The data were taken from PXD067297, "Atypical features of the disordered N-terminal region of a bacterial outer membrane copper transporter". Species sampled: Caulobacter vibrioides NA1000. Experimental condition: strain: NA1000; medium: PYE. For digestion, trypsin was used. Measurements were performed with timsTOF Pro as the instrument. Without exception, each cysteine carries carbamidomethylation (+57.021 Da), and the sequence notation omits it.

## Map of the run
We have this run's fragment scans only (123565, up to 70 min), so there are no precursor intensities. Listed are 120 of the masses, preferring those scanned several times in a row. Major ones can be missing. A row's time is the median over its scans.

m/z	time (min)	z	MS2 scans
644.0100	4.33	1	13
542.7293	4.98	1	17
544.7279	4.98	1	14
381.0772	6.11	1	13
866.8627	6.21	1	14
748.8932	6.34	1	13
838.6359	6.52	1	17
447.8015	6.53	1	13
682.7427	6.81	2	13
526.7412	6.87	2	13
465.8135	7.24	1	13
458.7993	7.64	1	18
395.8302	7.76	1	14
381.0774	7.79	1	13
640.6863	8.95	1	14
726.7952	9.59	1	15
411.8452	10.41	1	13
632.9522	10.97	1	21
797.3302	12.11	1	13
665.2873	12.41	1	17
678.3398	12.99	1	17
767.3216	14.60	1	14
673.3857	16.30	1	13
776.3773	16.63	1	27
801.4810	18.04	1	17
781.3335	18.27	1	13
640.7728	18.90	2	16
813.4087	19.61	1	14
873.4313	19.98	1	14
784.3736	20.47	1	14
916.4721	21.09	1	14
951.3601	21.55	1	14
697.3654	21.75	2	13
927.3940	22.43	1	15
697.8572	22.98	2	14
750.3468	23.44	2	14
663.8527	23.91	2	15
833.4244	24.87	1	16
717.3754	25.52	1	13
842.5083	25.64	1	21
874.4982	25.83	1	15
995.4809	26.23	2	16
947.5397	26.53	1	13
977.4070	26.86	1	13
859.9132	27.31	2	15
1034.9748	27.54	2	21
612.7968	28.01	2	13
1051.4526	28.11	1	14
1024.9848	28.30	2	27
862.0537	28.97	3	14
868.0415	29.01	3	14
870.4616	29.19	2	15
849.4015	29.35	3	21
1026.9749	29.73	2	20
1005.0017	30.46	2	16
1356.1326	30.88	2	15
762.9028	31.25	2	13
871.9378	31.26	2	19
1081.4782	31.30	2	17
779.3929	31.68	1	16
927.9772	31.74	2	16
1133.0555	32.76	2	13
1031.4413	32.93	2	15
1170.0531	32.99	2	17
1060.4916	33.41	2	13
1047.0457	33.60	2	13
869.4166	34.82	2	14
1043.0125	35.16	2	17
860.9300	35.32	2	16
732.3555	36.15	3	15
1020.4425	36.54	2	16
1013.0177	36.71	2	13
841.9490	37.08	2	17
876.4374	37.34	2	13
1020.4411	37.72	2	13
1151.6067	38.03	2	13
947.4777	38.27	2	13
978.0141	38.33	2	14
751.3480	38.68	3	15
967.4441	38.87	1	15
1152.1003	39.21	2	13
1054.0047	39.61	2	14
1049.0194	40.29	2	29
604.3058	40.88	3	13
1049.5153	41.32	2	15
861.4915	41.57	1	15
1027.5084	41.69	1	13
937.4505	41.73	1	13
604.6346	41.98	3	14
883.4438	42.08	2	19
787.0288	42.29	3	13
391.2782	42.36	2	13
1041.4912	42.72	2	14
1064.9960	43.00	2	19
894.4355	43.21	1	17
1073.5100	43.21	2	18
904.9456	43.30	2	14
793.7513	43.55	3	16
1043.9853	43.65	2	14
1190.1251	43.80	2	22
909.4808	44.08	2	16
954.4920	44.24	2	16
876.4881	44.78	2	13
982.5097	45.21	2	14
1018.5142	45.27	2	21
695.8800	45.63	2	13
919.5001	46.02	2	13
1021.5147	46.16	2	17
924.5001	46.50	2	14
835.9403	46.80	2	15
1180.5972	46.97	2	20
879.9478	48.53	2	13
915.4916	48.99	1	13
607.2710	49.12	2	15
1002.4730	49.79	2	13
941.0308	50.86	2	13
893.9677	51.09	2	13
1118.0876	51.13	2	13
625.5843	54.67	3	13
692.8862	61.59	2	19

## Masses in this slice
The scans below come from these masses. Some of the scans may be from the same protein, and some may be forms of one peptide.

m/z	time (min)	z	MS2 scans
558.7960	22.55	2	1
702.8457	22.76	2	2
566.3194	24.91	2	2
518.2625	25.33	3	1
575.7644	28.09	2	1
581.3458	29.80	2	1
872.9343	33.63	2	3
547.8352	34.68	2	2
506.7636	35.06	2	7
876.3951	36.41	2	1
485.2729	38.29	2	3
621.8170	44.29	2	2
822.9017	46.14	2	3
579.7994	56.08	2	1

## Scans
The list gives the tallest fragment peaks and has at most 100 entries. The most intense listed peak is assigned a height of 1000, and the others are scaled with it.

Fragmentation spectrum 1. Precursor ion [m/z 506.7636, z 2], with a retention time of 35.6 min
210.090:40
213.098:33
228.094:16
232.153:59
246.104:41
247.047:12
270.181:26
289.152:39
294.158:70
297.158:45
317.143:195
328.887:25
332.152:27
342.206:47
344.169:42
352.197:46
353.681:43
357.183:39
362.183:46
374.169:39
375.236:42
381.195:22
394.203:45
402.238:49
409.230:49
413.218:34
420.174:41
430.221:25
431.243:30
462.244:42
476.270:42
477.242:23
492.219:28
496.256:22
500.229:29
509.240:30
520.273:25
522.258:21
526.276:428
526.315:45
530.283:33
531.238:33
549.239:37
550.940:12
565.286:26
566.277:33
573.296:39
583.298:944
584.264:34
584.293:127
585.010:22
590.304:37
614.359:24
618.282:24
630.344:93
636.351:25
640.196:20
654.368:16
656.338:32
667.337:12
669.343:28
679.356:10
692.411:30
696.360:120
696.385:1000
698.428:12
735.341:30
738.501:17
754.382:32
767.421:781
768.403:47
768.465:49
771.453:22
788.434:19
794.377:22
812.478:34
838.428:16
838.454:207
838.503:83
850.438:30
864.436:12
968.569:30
Candidate peptides:
1) SSAALGFGFR, 0.99
From: Elongation factor 4 (lepA, B8H2Z7)
Fragment matches:
228.09 → b3-H2O+
246.10 → b3+
289.15 → a4+
317.14 → b4+
362.18 → y3-NH3+
526.28 → y4+
566.28 → y5-NH3+
583.30 → y5+
679.36 → y6-NH3+
696.39 → y6+
767.42 → y7+
838.45 → y8+

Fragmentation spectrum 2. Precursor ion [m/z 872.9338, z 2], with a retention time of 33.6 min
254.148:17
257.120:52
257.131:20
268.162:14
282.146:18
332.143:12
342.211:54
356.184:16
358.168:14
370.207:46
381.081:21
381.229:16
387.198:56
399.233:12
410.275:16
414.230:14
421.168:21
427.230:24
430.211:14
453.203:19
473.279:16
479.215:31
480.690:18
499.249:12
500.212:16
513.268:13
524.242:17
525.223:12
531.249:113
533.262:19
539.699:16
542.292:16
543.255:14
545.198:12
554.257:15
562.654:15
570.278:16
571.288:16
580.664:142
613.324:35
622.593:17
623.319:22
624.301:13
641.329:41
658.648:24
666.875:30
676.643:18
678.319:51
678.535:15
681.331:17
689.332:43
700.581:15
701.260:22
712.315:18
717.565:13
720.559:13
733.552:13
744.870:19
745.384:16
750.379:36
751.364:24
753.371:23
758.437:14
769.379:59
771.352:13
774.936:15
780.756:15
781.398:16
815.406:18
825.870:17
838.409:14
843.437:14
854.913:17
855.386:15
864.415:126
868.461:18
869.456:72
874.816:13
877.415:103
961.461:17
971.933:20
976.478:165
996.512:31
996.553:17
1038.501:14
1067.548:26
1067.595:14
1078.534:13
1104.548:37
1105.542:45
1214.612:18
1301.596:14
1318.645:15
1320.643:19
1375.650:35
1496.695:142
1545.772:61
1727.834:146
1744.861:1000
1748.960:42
Candidate peptides:
1) AQGLGDVQVQAFGSPDR, 0.99
From: Protein-export membrane protein SecF (secF, A0A0H3C9F6)
Fragment matches:
257.12 → b3+
342.21 → a4+
370.21 → b4+
387.20 → y3+
399.23 → a5+
427.23 → b5+
430.21 → y8-H2O++
524.24 → b6-H2O+
525.22 → b6-NH3+
531.25 → y5+
623.32 → b7-H2O+
624.30 → b7-NH3+
641.33 → b7+
678.32 → y6+
744.87 → y14++
751.36 → b8-H2O+
769.38 → b8+
864.42 → p-NH3++
868.46 → b9+
877.42 → y8+
976.48 → y9+
996.51 → b10+
1067.55 → b11+
1104.55 → y10+
1105.54 → y10+ isotope
1214.61 → b12+
1301.60 → y12-NH3+
1318.65 → y12+
1375.65 → y13+
1545.77 → y15+
1744.86 → p+

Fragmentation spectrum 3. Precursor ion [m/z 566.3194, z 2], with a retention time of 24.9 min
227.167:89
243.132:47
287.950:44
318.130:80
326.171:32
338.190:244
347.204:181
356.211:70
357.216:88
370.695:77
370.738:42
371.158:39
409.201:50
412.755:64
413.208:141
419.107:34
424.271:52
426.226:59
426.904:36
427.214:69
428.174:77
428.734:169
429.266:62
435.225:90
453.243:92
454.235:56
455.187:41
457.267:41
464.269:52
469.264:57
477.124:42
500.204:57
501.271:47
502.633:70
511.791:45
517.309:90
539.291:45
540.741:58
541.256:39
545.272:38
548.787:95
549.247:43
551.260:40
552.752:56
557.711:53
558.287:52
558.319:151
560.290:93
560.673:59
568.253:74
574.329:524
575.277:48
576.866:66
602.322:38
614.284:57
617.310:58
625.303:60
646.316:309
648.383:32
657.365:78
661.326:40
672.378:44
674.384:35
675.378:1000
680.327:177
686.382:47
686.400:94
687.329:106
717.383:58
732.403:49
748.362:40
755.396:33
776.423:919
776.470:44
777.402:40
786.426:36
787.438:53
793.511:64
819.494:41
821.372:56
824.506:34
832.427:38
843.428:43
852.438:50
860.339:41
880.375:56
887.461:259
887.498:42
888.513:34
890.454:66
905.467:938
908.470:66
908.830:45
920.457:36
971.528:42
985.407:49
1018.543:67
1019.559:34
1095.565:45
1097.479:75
Candidate peptides:
1) LIQ[+0.9840]TTGGLTAR, 0.99
From: Elongation factor 4 (lepA, B8H2Z7)
Fragment matches:
243.13 → internal IQ[+0.9840]
338.19 → y7++
347.20 → y3+
356.21 → b3+
453.24 → y9++
457.27 → b4+
501.27 → y10-NH3++
517.31 → y5+
558.32 → b5+
574.33 → y6+
657.37 → y7-H2O+
675.38 → y7+
776.42 → y8+
887.46 → y9-H2O+
905.47 → y9+
1018.54 → y10+

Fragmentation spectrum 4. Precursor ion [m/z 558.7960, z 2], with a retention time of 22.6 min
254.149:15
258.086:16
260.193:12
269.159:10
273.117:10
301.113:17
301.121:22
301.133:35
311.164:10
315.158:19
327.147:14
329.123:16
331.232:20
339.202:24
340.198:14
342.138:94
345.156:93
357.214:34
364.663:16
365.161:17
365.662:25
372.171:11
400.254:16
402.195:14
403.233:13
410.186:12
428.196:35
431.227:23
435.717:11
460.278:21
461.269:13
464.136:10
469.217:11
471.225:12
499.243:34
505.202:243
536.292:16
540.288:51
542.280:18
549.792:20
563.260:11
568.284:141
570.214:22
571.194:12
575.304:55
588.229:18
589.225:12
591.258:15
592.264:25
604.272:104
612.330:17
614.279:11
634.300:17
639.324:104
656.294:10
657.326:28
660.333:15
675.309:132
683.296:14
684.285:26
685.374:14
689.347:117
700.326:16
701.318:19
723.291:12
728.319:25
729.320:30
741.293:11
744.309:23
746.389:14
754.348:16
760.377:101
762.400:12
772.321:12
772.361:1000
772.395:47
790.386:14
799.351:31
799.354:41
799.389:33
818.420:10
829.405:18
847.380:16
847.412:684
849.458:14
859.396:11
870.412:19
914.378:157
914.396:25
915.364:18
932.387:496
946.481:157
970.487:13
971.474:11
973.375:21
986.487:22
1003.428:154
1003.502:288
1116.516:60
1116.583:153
Candidate peptides:
1) IGVSANDEAIK, 0.99
From: MobA-like NTP transferase domain protein (CCNA_01211, A0A0H3C7K8)
Fragment matches:
260.19 → y2+
273.12 → internal SAN
301.11 → internal AND
331.23 → y3+
339.20 → b4-H2O+
357.21 → b4+
460.28 → y4+
549.79 → p-H2O++
575.30 → y5+
657.33 → b7+
689.35 → y6+
760.38 → y7+
829.41 → y8-H2O+
847.41 → y8+
946.48 → y9+
970.49 → b10+
986.49 → y10-NH3+
1003.50 → y10+
1116.58 → p+

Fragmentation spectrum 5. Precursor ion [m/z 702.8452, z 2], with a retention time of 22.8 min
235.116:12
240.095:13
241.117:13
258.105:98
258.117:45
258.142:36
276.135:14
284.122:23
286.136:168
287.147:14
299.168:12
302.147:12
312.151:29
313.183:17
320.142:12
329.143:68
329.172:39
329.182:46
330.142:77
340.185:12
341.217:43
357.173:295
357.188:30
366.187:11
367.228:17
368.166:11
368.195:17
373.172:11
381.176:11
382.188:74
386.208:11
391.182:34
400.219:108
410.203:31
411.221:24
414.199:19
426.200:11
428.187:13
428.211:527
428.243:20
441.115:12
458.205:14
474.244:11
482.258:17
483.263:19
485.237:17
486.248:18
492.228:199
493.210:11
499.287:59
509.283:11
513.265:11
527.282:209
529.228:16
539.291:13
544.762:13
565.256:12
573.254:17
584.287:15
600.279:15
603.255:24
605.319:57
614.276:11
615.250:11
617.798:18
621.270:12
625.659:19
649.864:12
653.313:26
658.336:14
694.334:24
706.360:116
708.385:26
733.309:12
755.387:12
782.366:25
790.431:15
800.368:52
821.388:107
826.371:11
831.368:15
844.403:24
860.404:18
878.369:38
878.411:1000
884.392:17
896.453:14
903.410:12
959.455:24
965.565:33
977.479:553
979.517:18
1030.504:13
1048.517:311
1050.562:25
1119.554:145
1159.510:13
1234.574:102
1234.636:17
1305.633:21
Candidate peptides:
1) VADAAVGDTITDEK, 0.99
From: Elongation factor 4 (lepA, B8H2Z7)
Fragment matches:
258.14 → a3+
286.14 → b3+
329.14 → internal ADAA
329.18 → a4+
357.17 → b4+
373.17 → y3-H2O+
391.18 → y3+
400.22 → a5+
410.20 → b5-H2O+
428.21 → b5+
492.23 → y4+
499.29 → a6+
527.28 → b6+
605.32 → y5+
617.80 → y12++
653.31 → y13++
694.33 → p-NH3++
706.36 → y6+
782.37 → b9-H2O+
800.37 → b9+
821.39 → y7+
860.40 → y8-H2O+
878.41 → y8+
959.46 → y9-H2O+
977.48 → y9+
1030.50 → y10-H2O+
1048.52 → y10+
1119.55 → y11+
1234.57 → y12+
1305.63 → y13+

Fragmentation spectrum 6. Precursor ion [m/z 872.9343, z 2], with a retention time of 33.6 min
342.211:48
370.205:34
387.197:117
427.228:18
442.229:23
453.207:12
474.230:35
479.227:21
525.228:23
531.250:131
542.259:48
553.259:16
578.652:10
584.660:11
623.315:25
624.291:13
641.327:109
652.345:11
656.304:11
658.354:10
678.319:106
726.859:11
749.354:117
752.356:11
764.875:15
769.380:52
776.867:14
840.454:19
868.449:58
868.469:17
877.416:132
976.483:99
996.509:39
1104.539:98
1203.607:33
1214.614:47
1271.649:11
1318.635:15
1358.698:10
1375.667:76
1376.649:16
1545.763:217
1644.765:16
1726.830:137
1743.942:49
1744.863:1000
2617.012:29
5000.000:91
The same precursor as scan 2 and at about the same time. The peaks in common include that scan's y5+, y6+, y8+, y9+, y10+, y12+, y13+ and y15+.
Candidate peptides:
1) AQGLGDVQVQAFGSPDR, 0.99
From: Protein-export membrane protein SecF (secF, A0A0H3C9F6)
Fragment matches:
342.21 → a4+
370.21 → b4+
387.20 → y3+
427.23 → b5+
442.23 → internal DVQV
474.23 → y4+
525.23 → b6-NH3+
531.25 → y5+
542.26 → b6+
623.32 → b7-H2O+
624.29 → b7-NH3+
641.33 → b7+
678.32 → y6+
749.35 → y7+
752.36 → b8-NH3+
764.88 → y15-NH3++
769.38 → b8+
840.45 → a9+
868.45 → b9+
877.42 → y8+
976.48 → y9+
996.51 → b10+
1104.54 → y10+
1203.61 → y11+
1214.61 → b12+
1271.65 → b13+
1318.64 → y12+
1375.67 → y13+
1545.76 → y15+
1744.86 → p+

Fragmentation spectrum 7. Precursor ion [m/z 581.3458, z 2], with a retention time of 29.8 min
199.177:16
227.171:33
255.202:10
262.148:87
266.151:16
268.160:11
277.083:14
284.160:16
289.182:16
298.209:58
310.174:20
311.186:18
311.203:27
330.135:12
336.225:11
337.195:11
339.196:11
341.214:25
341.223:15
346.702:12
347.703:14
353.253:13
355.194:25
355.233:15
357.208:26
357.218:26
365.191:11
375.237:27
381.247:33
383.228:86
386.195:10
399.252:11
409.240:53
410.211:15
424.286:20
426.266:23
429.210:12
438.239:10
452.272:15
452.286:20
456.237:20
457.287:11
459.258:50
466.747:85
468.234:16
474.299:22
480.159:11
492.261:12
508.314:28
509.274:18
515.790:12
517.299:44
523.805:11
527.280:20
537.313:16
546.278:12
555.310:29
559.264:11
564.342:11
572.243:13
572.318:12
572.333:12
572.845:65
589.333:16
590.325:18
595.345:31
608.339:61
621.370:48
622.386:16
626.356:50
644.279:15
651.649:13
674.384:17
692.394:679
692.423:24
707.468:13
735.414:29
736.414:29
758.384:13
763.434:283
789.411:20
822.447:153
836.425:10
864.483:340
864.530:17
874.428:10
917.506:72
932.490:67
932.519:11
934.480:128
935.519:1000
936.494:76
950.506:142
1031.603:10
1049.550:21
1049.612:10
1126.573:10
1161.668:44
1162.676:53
Candidate peptides:
1) LIATAPSVVYK, 0.99
From: Elongation factor 4 (lepA, B8H2Z7)
Fragment matches:
199.18 → a2+
266.15 → internal PSV-H2O
284.16 → internal PSV
298.21 → b3+
310.17 → y2+
346.70 → y6++
381.25 → b4-H2O+
383.23 → internal PSVV
409.24 → y3+
452.29 → b5-H2O+
459.26 → y9-H2O++
508.31 → y4+
595.35 → y5+
674.38 → y6-H2O+
692.39 → y6+
763.43 → y7+
864.48 → y8+
917.51 → y9-H2O+
935.52 → y9+

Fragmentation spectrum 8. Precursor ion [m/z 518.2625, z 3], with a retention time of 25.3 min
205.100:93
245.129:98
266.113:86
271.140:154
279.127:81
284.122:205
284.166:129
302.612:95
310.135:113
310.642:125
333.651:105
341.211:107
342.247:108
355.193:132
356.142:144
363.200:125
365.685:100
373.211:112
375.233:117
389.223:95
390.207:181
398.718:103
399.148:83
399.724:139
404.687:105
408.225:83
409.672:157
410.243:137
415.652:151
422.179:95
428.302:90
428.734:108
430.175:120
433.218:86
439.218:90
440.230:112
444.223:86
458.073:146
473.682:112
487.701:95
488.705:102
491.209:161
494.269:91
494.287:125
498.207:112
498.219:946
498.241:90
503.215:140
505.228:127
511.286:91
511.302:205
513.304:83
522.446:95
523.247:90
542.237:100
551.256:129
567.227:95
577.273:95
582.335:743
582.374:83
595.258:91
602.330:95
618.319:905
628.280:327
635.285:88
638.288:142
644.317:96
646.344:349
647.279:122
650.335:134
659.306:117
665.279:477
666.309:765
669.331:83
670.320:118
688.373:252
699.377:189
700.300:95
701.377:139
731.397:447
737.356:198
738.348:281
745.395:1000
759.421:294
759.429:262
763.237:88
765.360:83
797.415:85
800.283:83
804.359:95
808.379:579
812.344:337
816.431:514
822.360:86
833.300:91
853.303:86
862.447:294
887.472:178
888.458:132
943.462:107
Candidate peptides:
1) PGEVDPAAAYAGVAHK, 0.99
From: MobA-like NTP transferase domain protein (CCNA_01211, A0A0H3C7K8)
Fragment matches:
266.11 → b3-H2O+
284.12 → b3+
284.17 → y2+
494.27 → y5-NH3+
498.22 → b5+
511.30 → y5+
577.27 → b6-H2O+
582.34 → y6+
666.31 → b7+
737.36 → b8+
745.40 → y7+
808.38 → b9+
816.43 → y8+
887.47 → y9+

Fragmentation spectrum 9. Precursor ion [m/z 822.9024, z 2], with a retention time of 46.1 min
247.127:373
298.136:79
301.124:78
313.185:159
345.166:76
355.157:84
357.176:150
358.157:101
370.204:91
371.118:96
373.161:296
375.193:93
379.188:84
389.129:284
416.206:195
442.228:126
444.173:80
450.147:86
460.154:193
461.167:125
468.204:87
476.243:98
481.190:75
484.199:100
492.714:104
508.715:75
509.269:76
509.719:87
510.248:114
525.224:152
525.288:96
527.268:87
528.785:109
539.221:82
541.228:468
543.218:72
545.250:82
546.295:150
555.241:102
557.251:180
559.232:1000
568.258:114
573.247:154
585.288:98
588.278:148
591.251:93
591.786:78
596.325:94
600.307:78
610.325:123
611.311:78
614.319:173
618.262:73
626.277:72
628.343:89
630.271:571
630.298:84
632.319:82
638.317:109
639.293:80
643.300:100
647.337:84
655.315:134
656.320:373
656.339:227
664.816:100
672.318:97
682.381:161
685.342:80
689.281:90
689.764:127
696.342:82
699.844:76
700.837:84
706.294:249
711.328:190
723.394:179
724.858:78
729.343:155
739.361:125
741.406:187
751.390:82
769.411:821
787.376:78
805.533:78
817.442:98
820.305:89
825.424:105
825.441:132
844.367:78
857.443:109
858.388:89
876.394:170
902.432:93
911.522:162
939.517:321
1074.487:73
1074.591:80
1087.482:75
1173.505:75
Candidate peptides:
1) AQIEDVIGLDASDAVE, 0.99
From: Elongation factor 4 (lepA, B8H2Z7)
Fragment matches:
247.13 → y2+
313.19 → b3+
357.18 → internal GLDA
358.16 → internal IED
389.13 → internal DASD
442.23 → b4+
557.25 → b5+
573.25 → y6-H2O+
591.25 → y6+
638.32 → b6-H2O+
639.29 → b6-NH3+
656.32 → b6+
706.29 → y7+
741.41 → a7+
751.39 → b7-H2O+
769.41 → b7+
858.39 → y9-H2O+
876.39 → y9+
939.52 → b9+

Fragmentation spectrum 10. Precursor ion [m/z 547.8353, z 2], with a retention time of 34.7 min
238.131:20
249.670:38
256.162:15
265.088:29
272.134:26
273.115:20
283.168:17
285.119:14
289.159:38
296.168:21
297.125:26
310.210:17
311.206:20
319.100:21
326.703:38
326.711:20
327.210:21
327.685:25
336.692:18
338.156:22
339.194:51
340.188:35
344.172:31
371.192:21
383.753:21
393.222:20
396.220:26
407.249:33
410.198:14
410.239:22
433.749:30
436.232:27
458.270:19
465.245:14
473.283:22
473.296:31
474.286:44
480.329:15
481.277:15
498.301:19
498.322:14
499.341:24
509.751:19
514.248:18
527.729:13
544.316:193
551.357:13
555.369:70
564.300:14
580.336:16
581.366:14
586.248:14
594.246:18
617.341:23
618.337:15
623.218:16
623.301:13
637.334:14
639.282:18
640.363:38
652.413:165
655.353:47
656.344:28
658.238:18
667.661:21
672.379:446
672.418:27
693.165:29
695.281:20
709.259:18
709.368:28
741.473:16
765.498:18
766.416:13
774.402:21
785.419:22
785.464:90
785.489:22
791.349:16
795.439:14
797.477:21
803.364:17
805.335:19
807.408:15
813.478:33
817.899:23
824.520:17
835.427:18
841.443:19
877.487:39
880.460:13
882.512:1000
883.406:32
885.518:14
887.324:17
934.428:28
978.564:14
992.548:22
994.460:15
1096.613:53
Candidate peptides:
1) VIPIQAAIGGR, 0.99
From: Elongation factor 4 (lepA, B8H2Z7)
Fragment matches:
272.13 → y3-NH3+
289.16 → y3+
310.21 → b3+
336.69 → y7++
410.24 → internal PIQA
473.28 → y5+
481.28 → internal PIQAA
498.30 → y10++
544.32 → y6+
551.36 → b5+
655.35 → y7-NH3+
672.38 → y7+
785.46 → y8+
882.51 → y9+
978.56 → y10-NH3+

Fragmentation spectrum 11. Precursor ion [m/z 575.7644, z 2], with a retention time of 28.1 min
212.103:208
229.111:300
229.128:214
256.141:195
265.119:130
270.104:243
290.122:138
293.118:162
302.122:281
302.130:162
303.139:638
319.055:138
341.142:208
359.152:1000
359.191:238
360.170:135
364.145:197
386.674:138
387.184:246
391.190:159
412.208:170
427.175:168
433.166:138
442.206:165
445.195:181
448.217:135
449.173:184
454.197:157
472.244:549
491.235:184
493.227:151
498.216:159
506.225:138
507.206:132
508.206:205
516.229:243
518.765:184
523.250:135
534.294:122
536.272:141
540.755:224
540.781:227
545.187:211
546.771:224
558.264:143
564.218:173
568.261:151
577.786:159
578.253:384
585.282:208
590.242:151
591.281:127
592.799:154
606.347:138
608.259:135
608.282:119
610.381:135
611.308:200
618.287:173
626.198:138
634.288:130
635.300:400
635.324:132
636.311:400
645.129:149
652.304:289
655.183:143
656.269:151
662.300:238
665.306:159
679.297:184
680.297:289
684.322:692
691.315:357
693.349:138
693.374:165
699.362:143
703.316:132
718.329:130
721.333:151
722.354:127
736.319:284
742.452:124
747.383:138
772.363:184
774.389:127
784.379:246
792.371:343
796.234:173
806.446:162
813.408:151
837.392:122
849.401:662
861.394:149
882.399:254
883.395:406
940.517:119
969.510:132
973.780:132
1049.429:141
Candidate peptides:
1) ATDVEYLGPGE, 0.98
From: Elongation factor 4 (lepA, B8H2Z7)
Fragment matches:
212.10 → internal GPG
270.10 → b3-H2O+
302.13 → y3+
341.14 → y4-H2O+
359.15 → y4+
359.19 → a4+
387.18 → b4+
472.24 → y5+
498.22 → b5-H2O+
507.21 → internal DVEY
516.23 → b5+
635.30 → y6+
679.30 → b6+
792.37 → b7+
849.40 → b8+

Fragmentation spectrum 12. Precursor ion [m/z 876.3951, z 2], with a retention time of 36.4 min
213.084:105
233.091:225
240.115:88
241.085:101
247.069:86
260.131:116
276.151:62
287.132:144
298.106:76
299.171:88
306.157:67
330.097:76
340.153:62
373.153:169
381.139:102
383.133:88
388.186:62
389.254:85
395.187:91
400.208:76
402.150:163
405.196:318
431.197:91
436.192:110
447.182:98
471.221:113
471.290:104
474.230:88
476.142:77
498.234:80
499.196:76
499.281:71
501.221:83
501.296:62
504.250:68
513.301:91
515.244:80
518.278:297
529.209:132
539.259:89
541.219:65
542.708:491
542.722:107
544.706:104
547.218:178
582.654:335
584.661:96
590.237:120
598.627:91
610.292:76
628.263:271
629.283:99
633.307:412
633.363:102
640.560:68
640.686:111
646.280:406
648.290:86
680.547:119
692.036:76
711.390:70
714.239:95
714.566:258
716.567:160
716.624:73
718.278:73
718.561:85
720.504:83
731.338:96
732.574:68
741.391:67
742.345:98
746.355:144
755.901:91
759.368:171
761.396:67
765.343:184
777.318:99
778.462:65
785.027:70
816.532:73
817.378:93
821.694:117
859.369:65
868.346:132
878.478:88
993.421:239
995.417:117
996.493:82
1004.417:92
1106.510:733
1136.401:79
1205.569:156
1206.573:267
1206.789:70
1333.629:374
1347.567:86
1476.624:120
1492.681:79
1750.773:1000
Candidate peptides:
1) EMSAQVLDNMDIEKE, 0.99
From: Elongation factor 4 (lepA, B8H2Z7)
Fragment matches:
276.15 → y2+
287.13 → internal SAQ
299.17 → internal AQV
405.20 → y3+
476.14 → internal DNMD
518.28 → y4+
529.21 → b5-H2O+
547.22 → b5+
633.31 → y5+
646.28 → b6+
742.35 → b7-NH3+
746.36 → y13++
759.37 → b7+
993.42 → y8+
1106.51 → y9+
1205.57 → y10+
1333.63 → y11+
1347.57 → b12+
1476.62 → b13+

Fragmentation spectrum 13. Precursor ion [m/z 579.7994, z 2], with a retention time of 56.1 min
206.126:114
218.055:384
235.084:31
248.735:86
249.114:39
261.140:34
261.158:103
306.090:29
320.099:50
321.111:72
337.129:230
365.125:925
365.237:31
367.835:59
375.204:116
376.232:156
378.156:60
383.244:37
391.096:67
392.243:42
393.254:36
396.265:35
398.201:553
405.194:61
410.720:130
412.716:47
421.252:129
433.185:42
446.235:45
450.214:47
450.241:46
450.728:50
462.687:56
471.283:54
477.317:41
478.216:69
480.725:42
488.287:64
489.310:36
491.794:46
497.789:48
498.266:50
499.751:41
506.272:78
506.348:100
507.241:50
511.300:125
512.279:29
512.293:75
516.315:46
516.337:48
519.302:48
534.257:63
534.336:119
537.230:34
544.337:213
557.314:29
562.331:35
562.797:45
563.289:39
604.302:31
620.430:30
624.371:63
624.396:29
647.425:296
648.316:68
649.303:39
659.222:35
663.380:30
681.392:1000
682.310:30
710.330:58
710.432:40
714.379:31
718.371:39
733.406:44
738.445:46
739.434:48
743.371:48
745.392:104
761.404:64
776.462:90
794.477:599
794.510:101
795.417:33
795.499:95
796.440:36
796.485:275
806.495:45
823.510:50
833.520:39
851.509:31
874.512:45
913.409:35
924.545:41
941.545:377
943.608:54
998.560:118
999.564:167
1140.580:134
Candidate peptides:
1) CGFLGLLHLE, 0.99
From: Elongation factor 4 (lepA, B8H2Z7)
Fragment matches:
218.06 → b2+
261.14 → y2+
261.16 → internal FL
337.13 → a3+
365.13 → b3+
375.20 → internal GFLG
398.20 → y3+
421.25 → internal GLLH
450.21 → a4+
471.28 → y8++
477.32 → internal LLHL
478.22 → b4+
506.27 → b9++
624.37 → y5+
648.32 → b6+
663.38 → y6-H2O+
681.39 → y6+
733.41 → a7+
761.40 → b7+
776.46 → y7-H2O+
794.48 → y7+
941.55 → y8+
998.56 → y9+

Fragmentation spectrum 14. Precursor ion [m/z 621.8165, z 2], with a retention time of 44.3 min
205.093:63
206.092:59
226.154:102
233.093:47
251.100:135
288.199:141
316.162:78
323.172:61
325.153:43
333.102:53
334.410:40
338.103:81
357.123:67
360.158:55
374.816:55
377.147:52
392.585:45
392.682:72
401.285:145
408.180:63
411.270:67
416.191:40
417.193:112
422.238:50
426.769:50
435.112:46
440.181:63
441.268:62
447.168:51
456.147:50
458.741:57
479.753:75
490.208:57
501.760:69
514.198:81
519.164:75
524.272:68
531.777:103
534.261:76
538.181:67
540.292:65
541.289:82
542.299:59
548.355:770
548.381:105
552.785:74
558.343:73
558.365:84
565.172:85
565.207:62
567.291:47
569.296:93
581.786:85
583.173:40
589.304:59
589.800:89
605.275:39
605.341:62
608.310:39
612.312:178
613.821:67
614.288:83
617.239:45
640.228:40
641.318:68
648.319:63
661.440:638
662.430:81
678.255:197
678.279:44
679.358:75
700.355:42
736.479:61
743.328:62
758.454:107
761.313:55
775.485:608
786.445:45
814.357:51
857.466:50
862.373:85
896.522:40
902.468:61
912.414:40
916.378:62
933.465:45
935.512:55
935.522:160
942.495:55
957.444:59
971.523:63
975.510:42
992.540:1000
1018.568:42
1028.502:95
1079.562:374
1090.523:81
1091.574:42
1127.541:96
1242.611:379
Candidate peptides:
1) YSGCNLFLLR, 0.99
From: MobA-like NTP transferase domain protein (CCNA_01211, A0A0H3C7K8)
Fragment matches:
233.09 → b2-H2O+
251.10 → b2+
288.20 → y2+
401.29 → y3+
531.78 → y9-NH3++
540.29 → y9++
548.36 → y4+
565.17 → b5-NH3+
661.44 → y5+
678.26 → b6-NH3+
758.45 → y6-NH3+
775.49 → y6+
935.51 → y7+
975.51 → y8-NH3+
992.54 → y8+
1079.56 → y9+

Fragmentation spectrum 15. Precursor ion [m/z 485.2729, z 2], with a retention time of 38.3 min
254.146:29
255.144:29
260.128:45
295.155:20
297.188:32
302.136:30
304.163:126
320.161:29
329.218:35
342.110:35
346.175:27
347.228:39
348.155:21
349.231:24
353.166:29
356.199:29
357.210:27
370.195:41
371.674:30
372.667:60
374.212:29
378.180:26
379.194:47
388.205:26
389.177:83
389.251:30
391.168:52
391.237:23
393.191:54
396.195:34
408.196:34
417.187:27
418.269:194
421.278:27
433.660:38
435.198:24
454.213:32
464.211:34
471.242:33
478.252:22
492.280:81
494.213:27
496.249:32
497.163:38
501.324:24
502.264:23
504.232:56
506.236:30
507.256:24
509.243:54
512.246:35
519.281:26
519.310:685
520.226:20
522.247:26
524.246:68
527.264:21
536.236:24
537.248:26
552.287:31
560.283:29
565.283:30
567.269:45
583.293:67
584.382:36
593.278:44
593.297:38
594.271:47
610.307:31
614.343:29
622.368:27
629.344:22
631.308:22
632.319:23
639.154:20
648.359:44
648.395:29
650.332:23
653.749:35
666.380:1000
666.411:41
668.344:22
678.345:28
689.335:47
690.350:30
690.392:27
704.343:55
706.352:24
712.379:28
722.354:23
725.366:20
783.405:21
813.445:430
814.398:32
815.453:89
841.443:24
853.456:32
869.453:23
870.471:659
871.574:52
Candidate peptides:
1) VGFFTASIK, 0.99
From: Elongation factor 4 (lepA, B8H2Z7)
Fragment matches:
304.16 → b3+
320.16 → internal FTA
329.22 → y3-H2O+
347.23 → y3+
418.27 → y4+
519.31 → y5+
552.29 → b5+
648.36 → y6-H2O+
666.38 → y6+
813.45 → y7+
853.46 → y8-NH3+
870.47 → y8+

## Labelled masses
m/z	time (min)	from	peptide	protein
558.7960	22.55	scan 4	IGVSANDEAIK	MobA-like NTP transferase domain protein (A0A0H3C7K8)
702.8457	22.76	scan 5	VADAAVGDTITDEK	lepA
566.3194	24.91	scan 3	LIQ[+0.9840]TTGGLTAR	lepA
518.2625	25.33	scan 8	PGEVDPAAAYAGVAHK	MobA-like NTP transferase domain protein (A0A0H3C7K8)
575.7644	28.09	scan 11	ATDVEYLGPGE	lepA
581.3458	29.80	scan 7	LIATAPSVVYK	lepA
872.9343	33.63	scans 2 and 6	AQGLGDVQVQAFGSPDR	secF
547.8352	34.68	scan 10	VIPIQAAIGGR	lepA
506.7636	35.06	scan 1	SSAALGFGFR	lepA
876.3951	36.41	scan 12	EMSAQVLDNMDIEKE	lepA
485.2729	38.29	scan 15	VGFFTASIK	lepA
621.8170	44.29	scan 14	YSGCNLFLLR	MobA-like NTP transferase domain protein (A0A0H3C7K8)
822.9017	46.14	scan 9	AQIEDVIGLDASDAVE	lepA
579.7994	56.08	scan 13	CGFLGLLHLE	lepA

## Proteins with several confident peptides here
- Scans 1, 3, 5, 7, 9, 10, 11, 12, 13 and 15: 10 peptides of Elongation factor 4 (lepA, B8H2Z7). These scans cover residues 29-54, 150-165, 249-268, 270-283, 335-354, 368-378 and 530-540 of its 602 residues.
- Scans 4, 8 and 14: 3 peptides of MobA-like NTP transferase domain protein (CCNA_01211, A0A0H3C7K8). These scans cover residues 46-61, 87-97 and 186-195 of its 291 residues.